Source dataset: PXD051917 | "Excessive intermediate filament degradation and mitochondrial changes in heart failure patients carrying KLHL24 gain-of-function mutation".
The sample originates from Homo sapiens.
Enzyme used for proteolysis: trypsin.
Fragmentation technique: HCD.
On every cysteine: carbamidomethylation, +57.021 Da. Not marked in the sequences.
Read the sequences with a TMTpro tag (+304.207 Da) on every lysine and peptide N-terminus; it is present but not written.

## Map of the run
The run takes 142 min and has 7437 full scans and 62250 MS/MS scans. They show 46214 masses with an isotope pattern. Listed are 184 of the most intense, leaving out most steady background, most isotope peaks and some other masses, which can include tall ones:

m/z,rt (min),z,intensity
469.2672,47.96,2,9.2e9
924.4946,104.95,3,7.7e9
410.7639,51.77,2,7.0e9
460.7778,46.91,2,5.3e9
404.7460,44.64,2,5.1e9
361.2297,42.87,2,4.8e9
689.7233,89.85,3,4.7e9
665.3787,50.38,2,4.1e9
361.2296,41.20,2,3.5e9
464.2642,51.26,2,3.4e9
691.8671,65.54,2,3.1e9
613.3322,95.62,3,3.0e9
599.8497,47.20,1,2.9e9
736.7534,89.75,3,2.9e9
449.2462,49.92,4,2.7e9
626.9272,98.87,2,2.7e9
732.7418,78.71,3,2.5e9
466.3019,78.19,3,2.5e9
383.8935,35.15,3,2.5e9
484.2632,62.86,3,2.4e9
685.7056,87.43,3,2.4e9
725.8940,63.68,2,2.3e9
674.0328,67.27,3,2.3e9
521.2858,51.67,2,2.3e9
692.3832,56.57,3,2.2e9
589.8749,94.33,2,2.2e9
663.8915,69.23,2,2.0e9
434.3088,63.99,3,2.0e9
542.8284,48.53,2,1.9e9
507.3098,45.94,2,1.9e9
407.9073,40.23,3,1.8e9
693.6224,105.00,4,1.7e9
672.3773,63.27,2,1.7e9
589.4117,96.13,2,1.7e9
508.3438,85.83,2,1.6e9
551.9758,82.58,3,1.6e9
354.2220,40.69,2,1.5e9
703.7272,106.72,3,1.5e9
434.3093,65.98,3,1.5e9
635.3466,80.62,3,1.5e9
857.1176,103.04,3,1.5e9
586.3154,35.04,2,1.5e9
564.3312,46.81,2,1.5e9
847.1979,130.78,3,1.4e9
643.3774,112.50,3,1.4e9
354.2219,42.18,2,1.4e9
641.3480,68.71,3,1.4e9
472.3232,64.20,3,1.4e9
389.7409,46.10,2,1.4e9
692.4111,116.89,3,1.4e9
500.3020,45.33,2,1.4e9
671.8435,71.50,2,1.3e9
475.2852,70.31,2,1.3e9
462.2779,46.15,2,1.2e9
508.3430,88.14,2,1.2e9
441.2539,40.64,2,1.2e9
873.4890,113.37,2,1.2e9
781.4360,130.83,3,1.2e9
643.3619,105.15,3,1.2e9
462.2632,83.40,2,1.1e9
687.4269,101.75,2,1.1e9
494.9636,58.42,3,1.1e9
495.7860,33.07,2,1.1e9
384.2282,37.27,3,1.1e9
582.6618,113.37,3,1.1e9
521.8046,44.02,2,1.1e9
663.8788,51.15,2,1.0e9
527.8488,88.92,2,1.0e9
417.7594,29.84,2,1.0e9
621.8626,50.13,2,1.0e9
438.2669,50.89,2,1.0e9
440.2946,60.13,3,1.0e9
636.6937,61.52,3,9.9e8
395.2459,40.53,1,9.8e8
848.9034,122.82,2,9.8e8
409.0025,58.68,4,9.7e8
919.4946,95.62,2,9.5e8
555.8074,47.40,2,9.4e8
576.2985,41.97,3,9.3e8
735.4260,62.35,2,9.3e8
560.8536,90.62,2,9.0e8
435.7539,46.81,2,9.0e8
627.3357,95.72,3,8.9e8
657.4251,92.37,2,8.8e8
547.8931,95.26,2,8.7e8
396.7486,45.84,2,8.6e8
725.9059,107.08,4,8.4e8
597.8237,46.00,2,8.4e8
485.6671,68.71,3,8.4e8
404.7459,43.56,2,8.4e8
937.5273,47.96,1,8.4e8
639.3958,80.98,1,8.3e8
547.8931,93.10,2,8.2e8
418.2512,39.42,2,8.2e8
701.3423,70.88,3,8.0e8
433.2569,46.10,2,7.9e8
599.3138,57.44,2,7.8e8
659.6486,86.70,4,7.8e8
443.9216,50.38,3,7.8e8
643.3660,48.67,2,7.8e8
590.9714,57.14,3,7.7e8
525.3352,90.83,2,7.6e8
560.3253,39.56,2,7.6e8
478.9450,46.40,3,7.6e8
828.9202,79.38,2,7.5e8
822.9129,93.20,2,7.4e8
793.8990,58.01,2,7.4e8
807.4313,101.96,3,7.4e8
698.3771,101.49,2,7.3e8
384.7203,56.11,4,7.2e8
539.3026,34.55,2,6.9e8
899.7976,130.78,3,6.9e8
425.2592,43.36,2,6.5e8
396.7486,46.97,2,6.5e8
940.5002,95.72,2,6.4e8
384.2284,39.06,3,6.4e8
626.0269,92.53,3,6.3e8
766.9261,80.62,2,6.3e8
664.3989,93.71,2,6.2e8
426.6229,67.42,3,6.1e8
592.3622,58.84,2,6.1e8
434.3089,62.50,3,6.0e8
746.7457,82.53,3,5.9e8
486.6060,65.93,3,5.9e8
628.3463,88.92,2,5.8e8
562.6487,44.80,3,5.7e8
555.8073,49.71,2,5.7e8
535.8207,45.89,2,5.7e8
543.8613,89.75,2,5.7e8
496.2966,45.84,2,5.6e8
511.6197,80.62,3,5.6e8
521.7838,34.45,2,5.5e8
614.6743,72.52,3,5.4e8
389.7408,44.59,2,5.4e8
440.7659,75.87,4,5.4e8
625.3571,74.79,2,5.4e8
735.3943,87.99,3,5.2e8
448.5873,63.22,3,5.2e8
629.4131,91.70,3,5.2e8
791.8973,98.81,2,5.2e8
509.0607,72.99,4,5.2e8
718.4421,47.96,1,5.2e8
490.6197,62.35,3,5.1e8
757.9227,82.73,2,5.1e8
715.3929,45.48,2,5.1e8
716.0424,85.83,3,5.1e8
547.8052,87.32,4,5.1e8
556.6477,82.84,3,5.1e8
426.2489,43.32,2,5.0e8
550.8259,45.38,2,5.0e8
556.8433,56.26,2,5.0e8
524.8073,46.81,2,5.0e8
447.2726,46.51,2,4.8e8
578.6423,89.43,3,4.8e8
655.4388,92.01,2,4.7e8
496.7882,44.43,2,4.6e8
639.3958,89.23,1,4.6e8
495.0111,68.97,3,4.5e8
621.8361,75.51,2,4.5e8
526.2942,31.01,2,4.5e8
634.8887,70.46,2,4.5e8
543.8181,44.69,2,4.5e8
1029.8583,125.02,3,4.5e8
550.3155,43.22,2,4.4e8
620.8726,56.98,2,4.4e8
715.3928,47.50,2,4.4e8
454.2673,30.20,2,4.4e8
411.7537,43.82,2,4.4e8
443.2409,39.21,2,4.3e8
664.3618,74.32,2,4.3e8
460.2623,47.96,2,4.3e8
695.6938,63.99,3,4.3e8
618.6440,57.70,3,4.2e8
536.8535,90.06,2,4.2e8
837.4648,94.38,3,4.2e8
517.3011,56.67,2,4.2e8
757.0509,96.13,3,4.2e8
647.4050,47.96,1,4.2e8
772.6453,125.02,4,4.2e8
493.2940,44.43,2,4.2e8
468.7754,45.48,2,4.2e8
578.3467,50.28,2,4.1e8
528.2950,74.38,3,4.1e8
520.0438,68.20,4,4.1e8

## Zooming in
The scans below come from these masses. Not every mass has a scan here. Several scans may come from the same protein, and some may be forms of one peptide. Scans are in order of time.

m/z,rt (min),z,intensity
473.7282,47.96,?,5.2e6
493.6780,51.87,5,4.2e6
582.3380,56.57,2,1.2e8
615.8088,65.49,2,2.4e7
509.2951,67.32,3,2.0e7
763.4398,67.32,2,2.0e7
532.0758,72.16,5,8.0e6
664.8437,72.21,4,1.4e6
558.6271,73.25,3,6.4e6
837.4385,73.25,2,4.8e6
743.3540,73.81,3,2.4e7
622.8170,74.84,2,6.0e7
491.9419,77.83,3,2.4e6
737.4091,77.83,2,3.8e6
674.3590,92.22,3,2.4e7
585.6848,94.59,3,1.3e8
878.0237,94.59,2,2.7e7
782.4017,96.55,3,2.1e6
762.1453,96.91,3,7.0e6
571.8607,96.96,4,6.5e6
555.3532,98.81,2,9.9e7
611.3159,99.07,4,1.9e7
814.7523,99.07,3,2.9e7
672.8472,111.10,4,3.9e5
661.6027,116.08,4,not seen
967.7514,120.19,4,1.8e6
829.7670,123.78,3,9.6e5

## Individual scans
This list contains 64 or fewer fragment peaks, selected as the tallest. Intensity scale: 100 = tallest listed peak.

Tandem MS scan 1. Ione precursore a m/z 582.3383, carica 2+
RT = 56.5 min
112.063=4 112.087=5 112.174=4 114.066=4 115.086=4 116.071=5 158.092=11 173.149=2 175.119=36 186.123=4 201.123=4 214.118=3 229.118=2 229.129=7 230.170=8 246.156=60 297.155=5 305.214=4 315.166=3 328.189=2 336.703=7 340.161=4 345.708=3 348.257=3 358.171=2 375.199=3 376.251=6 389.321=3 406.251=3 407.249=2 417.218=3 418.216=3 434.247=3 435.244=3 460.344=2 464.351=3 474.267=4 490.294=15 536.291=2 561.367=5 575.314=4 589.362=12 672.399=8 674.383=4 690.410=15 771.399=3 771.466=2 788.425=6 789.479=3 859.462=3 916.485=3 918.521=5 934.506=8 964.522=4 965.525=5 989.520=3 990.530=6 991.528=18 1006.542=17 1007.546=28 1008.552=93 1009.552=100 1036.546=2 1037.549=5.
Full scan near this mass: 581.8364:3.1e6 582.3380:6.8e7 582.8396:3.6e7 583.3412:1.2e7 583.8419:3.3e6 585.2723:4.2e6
Call: ANVTVEAR
Match confidence: 99%
From: Titin (TTN, Q8WZ42)
Fragment matches:
175.119,y1
246.156,y2
375.199,y3
474.267,y4
575.314,y5
674.383,y6
788.425,y7
376.251,b1
490.294,b2
589.362,b3
690.410,b4
789.479,b5
918.521,b6
158.092,y1-NH3
229.129,y2-NH3
358.171,y3-NH3
771.399,y7-NH3
672.399,b4-H2O
771.466,b5-H2O
348.257,a1
561.367,a3
297.155,internal-NVT-H2O
315.166,internal-NVT
112.087,R-NH3 immonium
305.214,tag ion

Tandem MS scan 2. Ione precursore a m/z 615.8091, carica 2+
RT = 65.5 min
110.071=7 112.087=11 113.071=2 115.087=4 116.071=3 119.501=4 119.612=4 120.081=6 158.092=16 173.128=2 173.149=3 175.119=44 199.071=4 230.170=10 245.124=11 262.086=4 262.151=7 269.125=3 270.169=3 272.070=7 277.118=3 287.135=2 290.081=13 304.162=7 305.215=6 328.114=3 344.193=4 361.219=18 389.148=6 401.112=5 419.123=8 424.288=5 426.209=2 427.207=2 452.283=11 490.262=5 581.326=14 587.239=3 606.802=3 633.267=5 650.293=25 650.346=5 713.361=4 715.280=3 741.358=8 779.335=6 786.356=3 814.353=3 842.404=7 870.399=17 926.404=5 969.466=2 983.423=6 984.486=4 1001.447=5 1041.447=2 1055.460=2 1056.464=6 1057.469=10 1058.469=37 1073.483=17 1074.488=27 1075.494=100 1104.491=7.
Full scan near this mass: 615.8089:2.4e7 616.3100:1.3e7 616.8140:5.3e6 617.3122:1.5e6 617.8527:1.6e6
Call: FECEVSR
Match confidence: 99%
From: Titin (TTN, Q8WZ42)
Fragment matches:
175.119,y1
262.151,y2
361.219,y3
490.262,y4
650.293,y5
779.335,y6
452.283,b1
581.326,b2
741.358,b3
870.399,b4
969.466,b5
158.092,y1-NH3
245.124,y2-NH3
344.193,y3-NH3
633.267,y5-NH3
424.288,a1
713.361,a3
842.404,a4
606.802,parent-H2O(2+)
389.148,internal-CEV
401.112,internal-ECE-H2O
419.123,internal-ECE
112.087,R-NH3 immonium
120.081,F immonium
305.215,tag ion

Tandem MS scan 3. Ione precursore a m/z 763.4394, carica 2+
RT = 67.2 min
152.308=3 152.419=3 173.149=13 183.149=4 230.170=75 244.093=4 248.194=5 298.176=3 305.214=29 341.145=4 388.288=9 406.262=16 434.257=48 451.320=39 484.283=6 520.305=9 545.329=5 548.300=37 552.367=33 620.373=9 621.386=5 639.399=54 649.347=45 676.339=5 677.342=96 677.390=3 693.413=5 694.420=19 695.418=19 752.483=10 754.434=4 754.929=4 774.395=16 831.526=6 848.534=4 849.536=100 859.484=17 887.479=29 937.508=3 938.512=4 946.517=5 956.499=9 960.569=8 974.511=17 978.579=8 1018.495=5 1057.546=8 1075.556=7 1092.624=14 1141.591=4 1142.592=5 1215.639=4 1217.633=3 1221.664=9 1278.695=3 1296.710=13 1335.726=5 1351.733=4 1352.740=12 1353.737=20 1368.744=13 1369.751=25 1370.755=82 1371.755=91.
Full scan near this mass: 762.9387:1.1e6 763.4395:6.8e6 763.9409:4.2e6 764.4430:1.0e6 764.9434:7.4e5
Call: ENEPLSTK
Match confidence: 99%
From: Titin (TTN, Q8WZ42)
Fragment matches:
451.320,y1
552.367,y2
639.399,y3
752.483,y4
849.536,y5
978.579,y6
1092.624,y7
434.257,b1
548.300,b2
677.342,b3
774.395,b4
887.479,b5
974.511,b6
1075.556,b7
621.386,y3-H2O
831.526,y5-H2O
960.569,y6-H2O
956.499,b6-H2O
1057.546,b7-H2O
406.262,a1
520.305,a2
649.347,a3
859.484,a5
946.517,a6
754.434,parent-H2O(2+)
754.929,parent-NH3(2+)
244.093,internal-NE
298.176,internal-PLS
341.145,internal-NEP
305.214,tag ion

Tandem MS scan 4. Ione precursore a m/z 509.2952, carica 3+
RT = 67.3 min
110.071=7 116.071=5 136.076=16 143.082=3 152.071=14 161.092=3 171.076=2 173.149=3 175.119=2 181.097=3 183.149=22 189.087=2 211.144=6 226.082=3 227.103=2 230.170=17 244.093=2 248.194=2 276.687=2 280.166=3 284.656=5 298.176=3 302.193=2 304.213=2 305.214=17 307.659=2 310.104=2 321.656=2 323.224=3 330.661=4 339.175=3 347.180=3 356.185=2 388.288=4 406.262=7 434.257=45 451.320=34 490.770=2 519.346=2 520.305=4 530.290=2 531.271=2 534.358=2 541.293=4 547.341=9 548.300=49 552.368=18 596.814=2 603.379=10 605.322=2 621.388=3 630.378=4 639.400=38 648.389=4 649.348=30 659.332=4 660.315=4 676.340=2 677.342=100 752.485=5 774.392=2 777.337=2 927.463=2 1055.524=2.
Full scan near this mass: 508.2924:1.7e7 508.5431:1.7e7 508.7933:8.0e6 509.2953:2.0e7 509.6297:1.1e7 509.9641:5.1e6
The same neutral mass as scan 3, at another charge and at about the same time. Recurring here: that scan's b1, b2, b3, b4, y1, y2, y3 and y4.
Call: ENEPLSTK
Match confidence: 99%
From: Titin (TTN, Q8WZ42)
Fragment matches:
451.320,y1
552.368,y2
276.687,y2(2+)
639.400,y3
752.485,y4
434.257,b1
548.300,b2
677.342,b3
774.392,b4
534.358,y2-H2O
621.388,y3-H2O
530.290,b2-H2O
531.271,b2-NH3
659.332,b3-H2O
660.315,b3-NH3
406.262,a1
520.305,a2
649.348,a3
161.092,internal-ST-CO
171.076,internal-ST-H2O
183.149,internal-PL-CO
189.087,internal-ST
211.144,internal-PL
226.082,internal-NE-H2O
227.103,internal-EP
244.093,internal-NE
280.166,internal-PLS-H2O
298.176,internal-PLS
305.214,tag ion

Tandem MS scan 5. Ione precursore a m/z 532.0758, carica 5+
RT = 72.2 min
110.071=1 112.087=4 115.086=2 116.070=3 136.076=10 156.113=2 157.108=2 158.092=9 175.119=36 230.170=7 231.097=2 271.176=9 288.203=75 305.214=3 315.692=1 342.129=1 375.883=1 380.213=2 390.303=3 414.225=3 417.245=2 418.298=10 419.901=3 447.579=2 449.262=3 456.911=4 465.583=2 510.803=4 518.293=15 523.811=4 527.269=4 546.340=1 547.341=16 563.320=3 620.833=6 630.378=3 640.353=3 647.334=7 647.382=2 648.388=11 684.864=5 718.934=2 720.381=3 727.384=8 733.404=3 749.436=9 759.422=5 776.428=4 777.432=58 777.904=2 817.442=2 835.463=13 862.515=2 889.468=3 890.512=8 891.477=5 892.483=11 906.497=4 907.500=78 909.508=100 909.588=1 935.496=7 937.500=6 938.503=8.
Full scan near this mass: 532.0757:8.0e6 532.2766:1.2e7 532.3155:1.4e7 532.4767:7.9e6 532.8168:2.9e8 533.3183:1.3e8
Call: IRDAHLDDQANYNVSLTNHR
Match confidence: 99%
From: Titin (TTN, Q8WZ42)
Fragment matches:
175.119,y1
527.269,y4
640.353,y5
727.384,y6
418.298,b1
449.262,b5(2+)
563.320,b7(2+)
375.883,b7(3+)
620.833,b8(2+)
414.225,b8(3+)
684.864,b9(2+)
456.911,b9(3+)
720.381,b10(2+)
157.108,y1-H2O
158.092,y1-NH3
390.303,a1
110.071,H immonium
112.087,R-NH3 immonium
136.076,Y immonium
305.214,tag ion

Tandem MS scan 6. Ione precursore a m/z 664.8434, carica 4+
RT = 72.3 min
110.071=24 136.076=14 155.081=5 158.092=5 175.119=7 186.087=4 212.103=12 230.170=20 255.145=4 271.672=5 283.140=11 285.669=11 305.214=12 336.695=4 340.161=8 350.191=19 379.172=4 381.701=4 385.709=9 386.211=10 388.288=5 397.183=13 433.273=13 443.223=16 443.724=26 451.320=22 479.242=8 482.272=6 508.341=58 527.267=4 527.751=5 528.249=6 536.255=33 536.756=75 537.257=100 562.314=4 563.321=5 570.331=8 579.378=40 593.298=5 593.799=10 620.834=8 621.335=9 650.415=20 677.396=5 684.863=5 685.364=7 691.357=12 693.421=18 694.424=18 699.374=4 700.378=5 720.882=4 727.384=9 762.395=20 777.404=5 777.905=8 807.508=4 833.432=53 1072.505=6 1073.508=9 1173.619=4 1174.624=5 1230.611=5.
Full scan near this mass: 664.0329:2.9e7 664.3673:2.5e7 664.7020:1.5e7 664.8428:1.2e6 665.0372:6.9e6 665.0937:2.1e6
The same neutral mass as scan 5, at another charge and at about the same time. Shared peaks include that scan's b7(2+), b8(2+), b9(2+), y1, y4 and y6.
Call: IRDAHLDDQANYNVSLTNHR
Match confidence: 90%
From: Titin (TTN, Q8WZ42)
Fragment matches:
175.119,y1
527.267,y4
727.384,y6
563.321,b7(2+)
620.834,b8(2+)
684.863,b9(2+)
777.404,b11(2+)
158.092,y1-NH3
110.071,H immonium
136.076,Y immonium
305.214,tag ion
621.335,b8(2+) 13C
685.364,b9(2+) 13C
777.905,b11(2+) 13C

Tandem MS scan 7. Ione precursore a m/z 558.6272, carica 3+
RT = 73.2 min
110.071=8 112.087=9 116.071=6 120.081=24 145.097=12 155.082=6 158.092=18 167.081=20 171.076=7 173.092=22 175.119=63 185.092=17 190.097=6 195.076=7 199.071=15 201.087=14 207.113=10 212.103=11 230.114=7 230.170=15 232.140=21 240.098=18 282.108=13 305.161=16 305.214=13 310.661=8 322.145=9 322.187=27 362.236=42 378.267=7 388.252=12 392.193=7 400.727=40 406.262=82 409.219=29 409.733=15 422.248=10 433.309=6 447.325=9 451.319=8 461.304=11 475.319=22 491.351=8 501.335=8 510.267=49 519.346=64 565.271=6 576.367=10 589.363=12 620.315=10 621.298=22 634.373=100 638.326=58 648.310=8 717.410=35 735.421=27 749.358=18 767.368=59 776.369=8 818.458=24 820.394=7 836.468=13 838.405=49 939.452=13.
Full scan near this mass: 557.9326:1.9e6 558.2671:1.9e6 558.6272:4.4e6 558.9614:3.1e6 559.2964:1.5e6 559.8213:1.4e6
Call: TIDTTAEQTSFR
Match confidence: 99%
From: Titin (TTN, Q8WZ42)
Fragment matches:
175.119,y1
322.187,y2
409.219,y3
510.267,y4
638.326,y5
767.368,y6
838.405,y7
939.452,y8
406.262,b1
519.346,b2
634.373,b3
735.421,b4
836.468,b5
158.092,y1-NH3
305.161,y2-NH3
392.193,y3-NH3
620.315,y5-H2O
621.298,y5-NH3
310.661,y5-H2O(2+)
749.358,y6-H2O
820.394,y7-H2O
501.335,b2-H2O
717.410,b4-H2O
818.458,b5-H2O
378.267,a1
491.351,a2
145.097,internal-TA-CO
155.082,internal-TA-H2O
173.092,internal-TA
201.087,internal-AE
212.103,internal-QT-H2O
230.114,internal-QT
112.087,R-NH3 immonium
120.081,F immonium
305.214,tag ion

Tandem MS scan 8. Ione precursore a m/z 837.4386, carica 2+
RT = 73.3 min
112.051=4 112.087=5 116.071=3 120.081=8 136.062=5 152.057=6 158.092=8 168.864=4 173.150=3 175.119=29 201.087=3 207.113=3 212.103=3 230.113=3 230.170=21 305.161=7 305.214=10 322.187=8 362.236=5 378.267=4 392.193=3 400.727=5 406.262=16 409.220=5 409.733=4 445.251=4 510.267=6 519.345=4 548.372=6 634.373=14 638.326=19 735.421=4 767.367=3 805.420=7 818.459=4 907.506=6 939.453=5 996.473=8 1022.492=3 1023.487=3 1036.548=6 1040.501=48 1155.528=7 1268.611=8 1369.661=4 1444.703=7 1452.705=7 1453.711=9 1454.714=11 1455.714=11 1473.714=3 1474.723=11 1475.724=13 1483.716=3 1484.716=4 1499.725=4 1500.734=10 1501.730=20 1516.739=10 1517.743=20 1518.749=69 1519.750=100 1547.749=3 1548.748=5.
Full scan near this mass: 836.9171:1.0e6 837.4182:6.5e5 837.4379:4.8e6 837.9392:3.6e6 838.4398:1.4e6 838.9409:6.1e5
The same neutral mass as scan 7, in a different charge state and at about the same time. The peaks in common include scan 7's b4, y1, y2, y3, y4, y5, y6 and y8.
Call: TIDTTAEQTSFR
Match confidence: 99%
From: Titin (TTN, Q8WZ42)
Fragment matches:
175.119,y1
322.187,y2
409.220,y3
510.267,y4
638.326,y5
767.367,y6
939.453,y8
1040.501,y9
1155.528,y10
1268.611,y11
406.262,b1
519.345,b2
634.373,b3
735.421,b4
907.506,b6
1036.548,b7
158.092,y1-NH3
305.161,y2-NH3
392.193,y3-NH3
1022.492,y9-H2O
818.459,b5-H2O
378.267,a1
112.087,R-NH3 immonium
120.081,F immonium
305.214,tag ion
1023.487,y9-H2O 13C

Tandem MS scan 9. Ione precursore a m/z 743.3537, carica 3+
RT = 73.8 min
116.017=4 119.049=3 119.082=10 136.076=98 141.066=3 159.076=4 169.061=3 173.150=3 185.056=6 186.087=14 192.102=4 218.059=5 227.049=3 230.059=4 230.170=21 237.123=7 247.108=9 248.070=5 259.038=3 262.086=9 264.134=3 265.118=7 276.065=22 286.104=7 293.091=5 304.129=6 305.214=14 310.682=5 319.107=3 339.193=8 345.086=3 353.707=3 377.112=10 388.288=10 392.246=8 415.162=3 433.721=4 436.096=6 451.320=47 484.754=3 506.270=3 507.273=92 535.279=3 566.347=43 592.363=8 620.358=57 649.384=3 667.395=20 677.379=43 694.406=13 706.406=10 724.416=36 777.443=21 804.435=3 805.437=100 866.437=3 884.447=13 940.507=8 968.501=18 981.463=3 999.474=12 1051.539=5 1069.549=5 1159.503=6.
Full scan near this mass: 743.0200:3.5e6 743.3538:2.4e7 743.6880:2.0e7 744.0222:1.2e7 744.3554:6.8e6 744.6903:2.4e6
Call: SDIGQYTCDCGTDK
Match confidence: 99%
From: Titin (TTN, Q8WZ42)
Fragment matches:
451.320,y1
566.347,y2
667.395,y3
724.416,y4
884.447,y5
999.474,y6
1159.503,y7
392.246,b1
507.273,b2
620.358,b3
677.379,b4
805.437,b5
968.501,b6
1069.549,b7
649.384,y3-H2O
706.406,y4-H2O
353.707,y4-H2O(2+)
866.437,y5-H2O
433.721,y5-H2O(2+)
981.463,y6-H2O
1051.539,b7-H2O
592.363,a3
777.443,a5
940.507,a6
141.066,internal-GT-H2O
159.076,internal-GT
186.087,internal-GQ
218.059,internal-CG
237.123,internal-YT-CO
247.108,internal-YT-H2O
248.070,internal-CD-CO
262.086,internal-TC
265.118,internal-YT
276.065,internal-CD
319.107,internal-CGT
377.112,internal-TCD
436.096,internal-CDC
136.076,Y immonium
305.214,tag ion

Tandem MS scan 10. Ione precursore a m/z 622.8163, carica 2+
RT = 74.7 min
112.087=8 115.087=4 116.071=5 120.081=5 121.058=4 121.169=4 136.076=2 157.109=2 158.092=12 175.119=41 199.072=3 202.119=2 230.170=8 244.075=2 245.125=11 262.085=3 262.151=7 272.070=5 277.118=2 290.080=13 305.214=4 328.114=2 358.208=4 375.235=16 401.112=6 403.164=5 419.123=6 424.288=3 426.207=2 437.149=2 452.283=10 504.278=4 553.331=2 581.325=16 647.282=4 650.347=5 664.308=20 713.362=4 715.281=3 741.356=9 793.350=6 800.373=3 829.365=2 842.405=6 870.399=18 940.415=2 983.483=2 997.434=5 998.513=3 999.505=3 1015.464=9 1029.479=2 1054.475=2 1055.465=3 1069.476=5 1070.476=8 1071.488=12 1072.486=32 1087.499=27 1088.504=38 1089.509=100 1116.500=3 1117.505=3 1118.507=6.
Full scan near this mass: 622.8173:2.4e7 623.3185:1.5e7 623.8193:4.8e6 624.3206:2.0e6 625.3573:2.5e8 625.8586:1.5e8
Call: FECELSR
Match confidence: 99%
From: Titin (TTN, Q8WZ42)
Fragment matches:
175.119,y1
262.151,y2
375.235,y3
504.278,y4
664.308,y5
793.350,y6
452.283,b1
581.325,b2
741.356,b3
870.399,b4
983.483,b5
157.109,y1-H2O
158.092,y1-NH3
245.125,y2-NH3
358.208,y3-NH3
647.282,y5-NH3
424.288,a1
553.331,a2
713.362,a3
842.405,a4
401.112,internal-ECE-H2O
403.164,internal-CEL
419.123,internal-ECE
112.087,R-NH3 immonium
120.081,F immonium
305.214,tag ion

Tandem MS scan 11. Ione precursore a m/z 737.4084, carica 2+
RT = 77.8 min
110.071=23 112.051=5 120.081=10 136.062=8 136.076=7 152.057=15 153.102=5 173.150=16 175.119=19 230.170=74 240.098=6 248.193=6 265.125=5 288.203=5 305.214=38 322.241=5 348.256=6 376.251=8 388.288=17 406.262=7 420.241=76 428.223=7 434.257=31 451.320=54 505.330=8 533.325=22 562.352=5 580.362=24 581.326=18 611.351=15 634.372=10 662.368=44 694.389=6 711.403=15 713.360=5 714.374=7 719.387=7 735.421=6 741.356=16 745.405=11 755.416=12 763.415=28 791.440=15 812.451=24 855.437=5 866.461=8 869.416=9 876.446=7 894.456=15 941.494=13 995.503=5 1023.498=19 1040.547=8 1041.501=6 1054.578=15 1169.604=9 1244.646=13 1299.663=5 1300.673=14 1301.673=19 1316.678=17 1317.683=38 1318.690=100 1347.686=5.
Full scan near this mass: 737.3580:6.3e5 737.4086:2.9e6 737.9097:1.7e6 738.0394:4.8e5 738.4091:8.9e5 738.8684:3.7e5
Call: DIETMEK
Match confidence: 99%
From: Titin (TTN, Q8WZ42)
Fragment matches:
451.320,y1
580.362,y2
711.403,y3
812.451,y4
941.494,y5
1054.578,y6
420.241,b1
533.325,b2
662.368,b3
763.415,b4
894.456,b5
1023.498,b6
562.352,y2-H2O
745.405,b4-H2O
876.446,b5-H2O
505.330,a2
634.372,a3
735.421,a4
866.461,a5
995.503,a6
305.214,tag ion

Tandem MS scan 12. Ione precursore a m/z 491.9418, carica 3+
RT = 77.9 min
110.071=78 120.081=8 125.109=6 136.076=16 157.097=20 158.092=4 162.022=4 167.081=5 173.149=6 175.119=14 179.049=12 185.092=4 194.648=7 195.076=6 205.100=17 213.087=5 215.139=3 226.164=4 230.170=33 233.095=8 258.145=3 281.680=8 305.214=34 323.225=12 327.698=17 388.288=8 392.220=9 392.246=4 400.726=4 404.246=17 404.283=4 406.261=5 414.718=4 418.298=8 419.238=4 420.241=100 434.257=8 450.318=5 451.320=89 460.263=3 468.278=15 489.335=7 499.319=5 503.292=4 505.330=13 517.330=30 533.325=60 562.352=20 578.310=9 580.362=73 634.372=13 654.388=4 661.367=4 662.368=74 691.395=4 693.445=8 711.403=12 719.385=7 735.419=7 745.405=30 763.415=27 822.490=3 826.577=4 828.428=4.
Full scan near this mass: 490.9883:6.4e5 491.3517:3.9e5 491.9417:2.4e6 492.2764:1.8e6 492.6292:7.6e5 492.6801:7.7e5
Same neutral mass as scan 11, at another charge and at about the same time. The peaks in common include scan 11's b1, b2, b3, b4, y1, y2 and y3.
Call: DIETMEK
Match confidence: 98%
From: Titin (TTN, Q8WZ42)
Fragment matches:
451.320,y1
226.164,y1(2+)
580.362,y2
711.403,y3
420.241,b1
533.325,b2
662.368,b3
763.415,b4
562.352,y2-H2O
281.680,y2-H2O(2+)
745.405,b4-H2O
392.246,a1
505.330,a2
634.372,a3
735.419,a4
205.100,internal-TM-CO
233.095,internal-TM
305.214,tag ion

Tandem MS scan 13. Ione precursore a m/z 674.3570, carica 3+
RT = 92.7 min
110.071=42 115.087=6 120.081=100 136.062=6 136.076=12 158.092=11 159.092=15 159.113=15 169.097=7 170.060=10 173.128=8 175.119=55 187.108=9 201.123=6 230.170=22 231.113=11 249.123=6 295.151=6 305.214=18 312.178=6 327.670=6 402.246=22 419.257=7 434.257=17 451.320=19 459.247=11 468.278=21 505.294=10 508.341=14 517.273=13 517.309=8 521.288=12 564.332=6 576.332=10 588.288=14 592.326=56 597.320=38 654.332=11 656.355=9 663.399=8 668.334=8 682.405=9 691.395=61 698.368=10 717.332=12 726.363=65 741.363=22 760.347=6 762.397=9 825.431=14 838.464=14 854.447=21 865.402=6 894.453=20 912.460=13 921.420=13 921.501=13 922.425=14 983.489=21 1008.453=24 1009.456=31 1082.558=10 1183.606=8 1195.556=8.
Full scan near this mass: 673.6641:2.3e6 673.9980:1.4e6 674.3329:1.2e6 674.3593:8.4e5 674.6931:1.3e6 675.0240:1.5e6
Call: ESAVFTVELSHDNIR
Match confidence: 99%
From: Titin (TTN, Q8WZ42)
Fragment matches:
175.119,y1
402.246,y3
517.273,y4
654.332,y5
327.670,y5(2+)
741.363,y6
854.447,y7
983.489,y8
1082.558,y9
1183.606,y10
434.257,b1
521.288,b2
592.326,b3
691.395,b4
838.464,b5
158.092,y1-NH3
921.501,b6-H2O
564.332,a3
663.399,a4
173.128,internal-TV-CO
201.123,internal-TV
231.113,internal-FT-H2O
249.123,internal-FT
110.071,H immonium
120.081,F immonium
305.214,tag ion
Probable co-eluting peptide: YEEVSVSGFEEFHR/3 at m/z 673.66, with y2 312.178, y3 459.247, y4 588.288, b2 597.320, y5 717.332, b3 726.363, b4 825.431, b5 912.460, y7 921.420, y8 1008.453

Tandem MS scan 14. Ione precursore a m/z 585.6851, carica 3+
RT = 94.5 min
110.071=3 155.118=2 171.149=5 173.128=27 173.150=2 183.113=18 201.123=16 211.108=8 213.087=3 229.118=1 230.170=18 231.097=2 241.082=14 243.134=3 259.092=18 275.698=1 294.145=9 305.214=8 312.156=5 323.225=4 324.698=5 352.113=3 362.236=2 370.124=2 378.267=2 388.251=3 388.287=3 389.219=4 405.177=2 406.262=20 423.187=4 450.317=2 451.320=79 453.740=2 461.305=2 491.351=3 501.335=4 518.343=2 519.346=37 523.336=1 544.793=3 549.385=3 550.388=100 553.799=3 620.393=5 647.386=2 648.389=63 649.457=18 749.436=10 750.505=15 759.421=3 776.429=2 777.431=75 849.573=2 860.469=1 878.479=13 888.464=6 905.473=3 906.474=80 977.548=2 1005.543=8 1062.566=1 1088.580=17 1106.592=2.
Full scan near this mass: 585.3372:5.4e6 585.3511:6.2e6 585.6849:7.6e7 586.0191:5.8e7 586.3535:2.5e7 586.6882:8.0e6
Call: TLEEEVTVVK
Match confidence: 99%
From: Titin (TTN, Q8WZ42)
Fragment matches:
451.320,y1
550.388,y2
275.698,y2(2+)
649.457,y3
750.505,y4
849.573,y5
406.262,b1
519.346,b2
648.389,b3
777.431,b4
906.474,b5
1005.543,b6
1106.592,b7
501.335,b2-H2O
759.421,b4-H2O
888.464,b5-H2O
1088.580,b7-H2O
378.267,a1
491.351,a2
620.393,a3
749.436,a4
878.479,a5
977.548,a6
173.128,internal-VT-CO
183.113,internal-VT-H2O
201.123,internal-VT
211.108,internal-EV-H2O
229.118,internal-EV
231.097,internal-EE-CO
241.082,internal-EE-H2O
243.134,internal-LE
259.092,internal-EE
305.214,tag ion

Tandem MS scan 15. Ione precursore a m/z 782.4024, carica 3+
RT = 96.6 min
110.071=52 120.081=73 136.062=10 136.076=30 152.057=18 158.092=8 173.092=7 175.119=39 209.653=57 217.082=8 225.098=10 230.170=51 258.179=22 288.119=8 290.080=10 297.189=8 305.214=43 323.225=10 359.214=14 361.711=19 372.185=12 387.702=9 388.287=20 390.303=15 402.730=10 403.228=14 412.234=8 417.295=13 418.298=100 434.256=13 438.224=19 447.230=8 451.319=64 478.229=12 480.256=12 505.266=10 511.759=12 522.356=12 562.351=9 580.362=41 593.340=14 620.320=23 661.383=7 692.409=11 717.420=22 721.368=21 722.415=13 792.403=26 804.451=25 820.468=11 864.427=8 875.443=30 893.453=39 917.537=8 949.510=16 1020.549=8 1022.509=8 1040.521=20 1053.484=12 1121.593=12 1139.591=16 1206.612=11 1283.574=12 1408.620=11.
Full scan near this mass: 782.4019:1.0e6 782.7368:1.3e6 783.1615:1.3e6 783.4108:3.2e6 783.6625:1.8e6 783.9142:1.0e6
Call: EGETATFVCELSHEK
Match confidence: 99%
From: Titin (TTN, Q8WZ42)
Fragment matches:
451.319,y1
580.362,y2
717.420,y3
359.214,y3(2+)
804.451,y4
402.730,y4(2+)
917.537,y5
1206.612,y7
434.256,b1
620.320,b3
721.368,b4
792.403,b5
893.453,b6
1040.521,b7
1139.591,b8
562.351,y2-H2O
875.443,b6-H2O
1022.509,b7-H2O
173.092,internal-TA
225.098,internal-SH
288.119,internal-GET
290.080,internal-CE
110.071,H immonium
120.081,F immonium
305.214,tag ion

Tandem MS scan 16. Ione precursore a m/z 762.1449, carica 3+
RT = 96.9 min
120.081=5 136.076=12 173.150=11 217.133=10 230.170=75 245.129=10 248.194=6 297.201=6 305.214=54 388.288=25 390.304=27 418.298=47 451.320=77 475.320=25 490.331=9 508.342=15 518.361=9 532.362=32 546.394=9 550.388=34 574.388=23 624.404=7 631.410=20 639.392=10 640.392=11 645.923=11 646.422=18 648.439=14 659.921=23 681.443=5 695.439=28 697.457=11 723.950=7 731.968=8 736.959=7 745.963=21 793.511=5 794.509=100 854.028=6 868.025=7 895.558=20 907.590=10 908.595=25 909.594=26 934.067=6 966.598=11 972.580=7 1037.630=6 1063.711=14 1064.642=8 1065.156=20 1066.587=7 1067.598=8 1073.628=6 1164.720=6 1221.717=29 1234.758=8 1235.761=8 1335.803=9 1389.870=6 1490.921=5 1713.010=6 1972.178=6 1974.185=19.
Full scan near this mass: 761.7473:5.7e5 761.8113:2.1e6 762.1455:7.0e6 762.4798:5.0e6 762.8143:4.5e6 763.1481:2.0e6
Call: IGVGKPSAATPFVK
Match confidence: 99%
From: Titin (TTN, Q8WZ42)
Fragment matches:
451.320,y1
550.388,y2
697.457,y3
794.509,y4
895.558,y5
966.598,y6
1037.630,y7
1221.717,y9
934.067,y13(2+)
418.298,b1
475.320,b2
574.388,b3
631.410,b4
1063.711,b5
532.362,b5(2+)
624.404,b7(2+)
659.921,b8(2+)
1389.870,b9
695.439,b9(2+)
1490.921,b10
745.963,b10(2+)
868.025,b12(2+)
736.959,b10-H2O(2+)
390.304,a1
546.394,a3
217.133,internal-PF-CO
245.129,internal-PF
490.331,internal-GK
646.422,internal-GVGK
120.081,F immonium
305.214,tag ion

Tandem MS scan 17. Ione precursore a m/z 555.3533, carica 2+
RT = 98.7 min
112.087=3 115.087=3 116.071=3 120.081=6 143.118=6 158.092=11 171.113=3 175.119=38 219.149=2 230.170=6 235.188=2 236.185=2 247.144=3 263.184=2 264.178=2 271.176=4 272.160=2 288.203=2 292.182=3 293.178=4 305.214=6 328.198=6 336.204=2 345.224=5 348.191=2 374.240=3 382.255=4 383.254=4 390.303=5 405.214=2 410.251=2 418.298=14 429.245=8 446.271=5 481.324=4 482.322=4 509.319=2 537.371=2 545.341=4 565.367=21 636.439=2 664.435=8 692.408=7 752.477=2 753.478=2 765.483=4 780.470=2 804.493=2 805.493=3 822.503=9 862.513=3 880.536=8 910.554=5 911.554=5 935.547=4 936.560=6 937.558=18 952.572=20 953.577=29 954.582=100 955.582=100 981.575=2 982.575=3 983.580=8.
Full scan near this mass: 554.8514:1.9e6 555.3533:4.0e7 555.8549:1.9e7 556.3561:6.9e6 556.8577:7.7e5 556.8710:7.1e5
Call: LFVTGIR
Match confidence: 99%
From: Titin (TTN, Q8WZ42)
Fragment matches:
175.119,y1
288.203,y2
345.224,y3
446.271,y4
545.341,y5
692.408,y6
418.298,b1
565.367,b2
664.435,b3
765.483,b4
822.503,b5
158.092,y1-NH3
271.176,y2-NH3
328.198,y3-NH3
429.245,y4-NH3
804.493,b5-H2O
390.303,a1
537.371,a2
636.439,a3
272.160,internal-TGI
348.191,internal-FVT
405.214,internal-FVTG
112.087,R-NH3 immonium
120.081,F immonium
305.214,tag ion

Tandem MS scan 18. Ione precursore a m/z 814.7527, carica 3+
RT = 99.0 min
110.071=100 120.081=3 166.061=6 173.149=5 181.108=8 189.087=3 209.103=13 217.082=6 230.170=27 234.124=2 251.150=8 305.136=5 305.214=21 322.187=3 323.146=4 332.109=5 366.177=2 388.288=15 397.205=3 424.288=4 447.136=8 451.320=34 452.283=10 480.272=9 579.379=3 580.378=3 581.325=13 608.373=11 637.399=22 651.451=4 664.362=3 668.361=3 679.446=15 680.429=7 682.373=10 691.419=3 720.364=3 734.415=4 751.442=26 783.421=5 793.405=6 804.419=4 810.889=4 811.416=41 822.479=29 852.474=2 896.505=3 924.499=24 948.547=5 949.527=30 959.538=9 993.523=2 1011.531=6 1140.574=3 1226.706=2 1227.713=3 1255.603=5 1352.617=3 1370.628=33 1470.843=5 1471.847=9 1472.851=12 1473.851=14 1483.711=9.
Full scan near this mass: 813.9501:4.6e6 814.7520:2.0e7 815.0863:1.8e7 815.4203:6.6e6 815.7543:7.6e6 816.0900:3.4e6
Call: FETEISEDDIHANWK
Match confidence: 99%
From: Titin (TTN, Q8WZ42)
Fragment matches:
451.320,y1
637.399,y2
751.442,y3
822.479,y4
959.538,y5
480.272,y5(2+)
452.283,b1
581.325,b2
682.373,b3
811.416,b4
924.499,b5
1011.531,b6
1140.574,b7
1255.603,b8
1370.628,b9
1483.711,b10
810.889,b11(2+)
734.415,y3-NH3
664.362,b3-H2O
793.405,b4-H2O
993.523,b6-H2O
1352.617,b9-H2O
424.288,a1
783.421,a4
896.505,a5
181.108,internal-HA-CO
189.087,internal-SE-CO
209.103,internal-HA
217.082,internal-SE
251.150,internal-IH
322.187,internal-IHA
323.146,internal-HAN
332.109,internal-SED
366.177,internal-DIH
447.136,internal-SEDD
110.071,H immonium
120.081,F immonium
305.214,tag ion

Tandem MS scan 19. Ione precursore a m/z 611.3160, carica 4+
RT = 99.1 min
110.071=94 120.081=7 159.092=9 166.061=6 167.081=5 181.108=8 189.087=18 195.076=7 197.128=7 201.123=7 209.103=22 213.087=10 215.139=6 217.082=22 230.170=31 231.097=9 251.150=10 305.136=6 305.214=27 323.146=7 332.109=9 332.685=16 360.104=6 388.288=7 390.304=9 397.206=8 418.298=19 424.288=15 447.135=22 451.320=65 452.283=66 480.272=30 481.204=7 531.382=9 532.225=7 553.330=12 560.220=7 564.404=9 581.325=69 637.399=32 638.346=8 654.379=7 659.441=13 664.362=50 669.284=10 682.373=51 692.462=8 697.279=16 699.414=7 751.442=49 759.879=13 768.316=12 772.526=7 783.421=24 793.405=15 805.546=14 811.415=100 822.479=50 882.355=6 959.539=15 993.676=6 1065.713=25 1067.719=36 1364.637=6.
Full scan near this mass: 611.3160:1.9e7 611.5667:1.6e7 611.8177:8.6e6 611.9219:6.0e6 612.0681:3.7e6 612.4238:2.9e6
The same neutral mass as scan 18, in a different charge state and at about the same time. Shared peaks include scan 18's b3, b4, y1, y2, y3, y4, y5 and y5(2+).
Call: FETEISEDDIHANWK
Match confidence: 99%
From: Titin (TTN, Q8WZ42)
Fragment matches:
451.320,y1
637.399,y2
751.442,y3
822.479,y4
959.539,y5
480.272,y5(2+)
759.879,y10(2+)
452.283,b1
581.325,b2
682.373,b3
811.415,b4
664.362,b3-H2O
793.405,b4-H2O
424.288,a1
553.330,a2
654.379,a3
783.421,a4
181.108,internal-HA-CO
189.087,internal-SE-CO
201.123,internal-IS
209.103,internal-HA
213.087,internal-ET-H2O
217.082,internal-SE
231.097,internal-ET
251.150,internal-IH
323.146,internal-HAN
332.109,internal-SED
360.104,internal-EDD
447.135,internal-SEDD
481.204,internal-DDIH
110.071,H immonium
120.081,F immonium
159.092,W immonium
305.214,tag ion

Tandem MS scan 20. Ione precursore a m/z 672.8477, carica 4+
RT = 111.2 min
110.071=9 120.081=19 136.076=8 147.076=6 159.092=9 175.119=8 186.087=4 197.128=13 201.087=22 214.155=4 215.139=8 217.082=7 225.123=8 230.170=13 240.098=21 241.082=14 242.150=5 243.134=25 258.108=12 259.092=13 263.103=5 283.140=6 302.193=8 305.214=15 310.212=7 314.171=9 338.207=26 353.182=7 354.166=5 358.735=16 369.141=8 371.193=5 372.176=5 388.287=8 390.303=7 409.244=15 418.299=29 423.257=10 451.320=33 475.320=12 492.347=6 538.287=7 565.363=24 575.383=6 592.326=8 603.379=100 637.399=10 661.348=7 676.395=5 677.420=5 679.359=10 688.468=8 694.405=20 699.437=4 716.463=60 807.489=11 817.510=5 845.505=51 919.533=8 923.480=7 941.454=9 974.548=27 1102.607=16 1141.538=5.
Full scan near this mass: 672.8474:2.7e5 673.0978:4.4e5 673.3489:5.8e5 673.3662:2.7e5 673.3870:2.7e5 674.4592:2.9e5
Call: ESASFDAEISEADIPGQWK
Match confidence: 90%
From: Titin (TTN, Q8WZ42)
Fragment matches:
451.320,y1
637.399,y2
919.533,y5
592.326,b3
679.359,b4
941.454,b6
1141.538,b8
661.348,b4-H2O
120.081,F immonium
159.092,W immonium
305.214,tag ion

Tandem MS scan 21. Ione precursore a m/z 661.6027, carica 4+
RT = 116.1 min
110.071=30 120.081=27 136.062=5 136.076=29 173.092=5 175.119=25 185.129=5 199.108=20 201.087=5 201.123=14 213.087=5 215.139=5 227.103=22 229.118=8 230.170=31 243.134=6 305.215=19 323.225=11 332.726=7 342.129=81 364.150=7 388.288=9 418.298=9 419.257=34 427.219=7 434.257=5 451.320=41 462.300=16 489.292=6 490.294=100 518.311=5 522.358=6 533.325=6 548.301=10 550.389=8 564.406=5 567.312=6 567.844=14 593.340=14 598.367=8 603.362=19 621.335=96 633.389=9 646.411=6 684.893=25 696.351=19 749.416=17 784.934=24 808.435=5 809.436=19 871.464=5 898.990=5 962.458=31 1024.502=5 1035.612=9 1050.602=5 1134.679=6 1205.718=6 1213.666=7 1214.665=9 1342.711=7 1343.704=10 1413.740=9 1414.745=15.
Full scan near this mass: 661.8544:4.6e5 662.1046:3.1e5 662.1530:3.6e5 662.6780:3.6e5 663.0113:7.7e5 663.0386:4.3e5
Call: NAMPEDIAEYAVEIEGKR
Match confidence: 99%
From: Titin (TTN, Q8WZ42)
Fragment matches:
175.119,y1
332.726,y3(2+)
1035.612,y6
518.311,y6(2+)
1134.679,y7
567.844,y7(2+)
1205.718,y8
603.362,y8(2+)
684.893,y9(2+)
749.416,y10(2+)
784.934,y11(2+)
898.990,y13(2+)
419.257,b1
490.294,b2
621.335,b3
962.458,b6
462.300,a2
593.340,a3
173.092,internal-AE-CO
185.129,internal-IA
199.108,internal-PE-CO
201.087,internal-AE
201.123,internal-DI-CO
215.139,internal-EI-CO
227.103,internal-PE
229.118,internal-DI
243.134,internal-EI
342.129,internal-PED
364.150,internal-AEY
136.076,Y immonium
305.215,tag ion

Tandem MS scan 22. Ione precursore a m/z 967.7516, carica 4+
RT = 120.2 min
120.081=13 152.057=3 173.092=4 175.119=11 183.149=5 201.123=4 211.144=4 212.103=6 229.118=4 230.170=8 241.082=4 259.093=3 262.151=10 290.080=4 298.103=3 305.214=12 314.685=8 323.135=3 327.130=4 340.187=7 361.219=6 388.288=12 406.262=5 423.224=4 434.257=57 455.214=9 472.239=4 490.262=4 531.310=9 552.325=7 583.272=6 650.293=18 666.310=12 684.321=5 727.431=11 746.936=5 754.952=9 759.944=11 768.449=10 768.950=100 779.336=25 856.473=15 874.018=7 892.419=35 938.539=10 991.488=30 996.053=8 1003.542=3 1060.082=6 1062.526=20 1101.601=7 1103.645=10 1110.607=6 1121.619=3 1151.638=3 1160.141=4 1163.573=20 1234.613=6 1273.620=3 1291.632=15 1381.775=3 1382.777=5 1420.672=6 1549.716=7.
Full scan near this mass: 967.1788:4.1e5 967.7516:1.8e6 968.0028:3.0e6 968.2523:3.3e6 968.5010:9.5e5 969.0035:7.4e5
Call: EPPVEFTKPLEDQTVEEGATAVLECEVSR
Match confidence: 99%
From: Titin (TTN, Q8WZ42)
Fragment matches:
175.119,y1
262.151,y2
361.219,y3
490.262,y4
650.293,y5
779.336,y6
892.419,y7
991.488,y8
1062.526,y9
1163.573,y10
1234.613,y11
1291.632,y12
1420.672,y13
1549.716,y14
434.257,b1
531.310,b2
727.431,b4
856.473,b5
1003.542,b6
768.950,b8(2+)
874.018,b10(2+)
938.539,b11(2+)
996.053,b12(2+)
1060.082,b13(2+)
1110.607,b14(2+)
1160.141,b15(2+)
1273.620,y12-H2O
759.944,b8-H2O(2+)
1101.601,b14-H2O(2+)
406.262,a1
173.092,internal-AT
183.149,internal-PL-CO
201.123,internal-TV
211.144,internal-PL
229.118,internal-VE
241.082,internal-EE-H2O
259.093,internal-EE
290.080,internal-EC
340.187,internal-PLE
423.224,internal-PPVE
455.214,internal-PLED
583.272,internal-PLEDQ
684.321,internal-PLEDQT
120.081,F immonium
305.214,tag ion

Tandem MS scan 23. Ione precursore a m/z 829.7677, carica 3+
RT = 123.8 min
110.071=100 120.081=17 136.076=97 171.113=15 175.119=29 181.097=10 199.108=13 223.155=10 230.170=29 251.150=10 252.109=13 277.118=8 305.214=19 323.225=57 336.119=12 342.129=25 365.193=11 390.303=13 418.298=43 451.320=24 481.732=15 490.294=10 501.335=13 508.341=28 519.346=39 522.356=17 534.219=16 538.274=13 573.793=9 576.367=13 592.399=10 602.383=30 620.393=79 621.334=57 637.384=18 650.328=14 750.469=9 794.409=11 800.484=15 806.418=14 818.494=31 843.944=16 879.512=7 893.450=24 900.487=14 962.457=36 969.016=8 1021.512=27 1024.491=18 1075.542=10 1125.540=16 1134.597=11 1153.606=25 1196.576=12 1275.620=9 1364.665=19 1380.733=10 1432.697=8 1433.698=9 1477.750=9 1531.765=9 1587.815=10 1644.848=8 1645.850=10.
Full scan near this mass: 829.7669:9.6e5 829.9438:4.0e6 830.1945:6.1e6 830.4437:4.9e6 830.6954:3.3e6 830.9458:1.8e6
Relative to scan 21, this peptide measures about 156.10 Da lighter. Shared peaks include scan 21's b2, b3 and b6. Moved by the same mass: that scan's y6 to 879.512 (y5 here).
Call: NAMPEDIAEYAVEIEGK
Match confidence: 99%
From: Titin (TTN, Q8WZ42)
Fragment matches:
451.320,y1
508.341,y2
637.384,y3
750.469,y4
879.512,y5
490.294,b2
621.334,b3
962.457,b6
1075.542,b7
1275.620,b9
342.129,internal-PED
136.076,Y immonium
305.214,tag ion

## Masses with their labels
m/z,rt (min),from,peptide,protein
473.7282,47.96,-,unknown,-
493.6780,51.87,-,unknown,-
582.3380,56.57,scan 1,ANVTVEAR,TTN
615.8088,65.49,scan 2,FECEVSR,TTN
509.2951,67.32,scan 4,ENEPLSTK,TTN
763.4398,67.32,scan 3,ENEPLSTK,TTN
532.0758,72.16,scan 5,IRDAHLDDQANYNVSLTNHR,TTN
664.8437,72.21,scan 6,IRDAHLDDQANYNVSLTNHR,TTN
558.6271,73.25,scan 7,TIDTTAEQTSFR,TTN
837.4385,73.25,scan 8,TIDTTAEQTSFR,TTN
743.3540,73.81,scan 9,SDIGQYTCDCGTDK,TTN
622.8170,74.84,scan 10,FECELSR,TTN
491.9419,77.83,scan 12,DIETMEK,TTN
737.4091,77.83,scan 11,DIETMEK,TTN
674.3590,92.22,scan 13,ESAVFTVELSHDNIR,TTN
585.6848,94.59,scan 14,TLEEEVTVVK,TTN
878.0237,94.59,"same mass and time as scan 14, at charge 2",TLEEEVTVVK,TTN
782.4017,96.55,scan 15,EGETATFVCELSHEK,TTN
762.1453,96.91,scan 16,IGVGKPSAATPFVK,TTN
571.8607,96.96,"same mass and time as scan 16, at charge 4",IGVGKPSAATPFVK,TTN
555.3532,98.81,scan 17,LFVTGIR,TTN
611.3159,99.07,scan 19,FETEISEDDIHANWK,TTN
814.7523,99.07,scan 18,FETEISEDDIHANWK,TTN
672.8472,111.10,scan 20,ESASFDAEISEADIPGQWK,TTN
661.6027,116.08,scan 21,NAMPEDIAEYAVEIEGKR,TTN
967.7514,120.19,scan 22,EPPVEFTKPLEDQTVEEGATAVLECEVSR,TTN
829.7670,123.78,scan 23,NAMPEDIAEYAVEIEGK,TTN

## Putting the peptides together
- Scans 1, 2, 3, 4, 5, 6, 7, 8, 9, 10, 11, 12, 13, 14, 15, 16, 17, 18, 19, 20, 21, 22 and 23: 18 peptides of Titin (TTN, Q8WZ42). These scans cover residues 12144-12153, 12295-12312, 12339-12357, 12494-12500, 12514-12528, 12669-12676, 12786-12792, 12871-12885, 13009-13022, 13053-13067, 13209-13237, 13320-13326, 13625-13644, 13669-13675, 13963-13982 and 14198-14211 of its 34350 residues.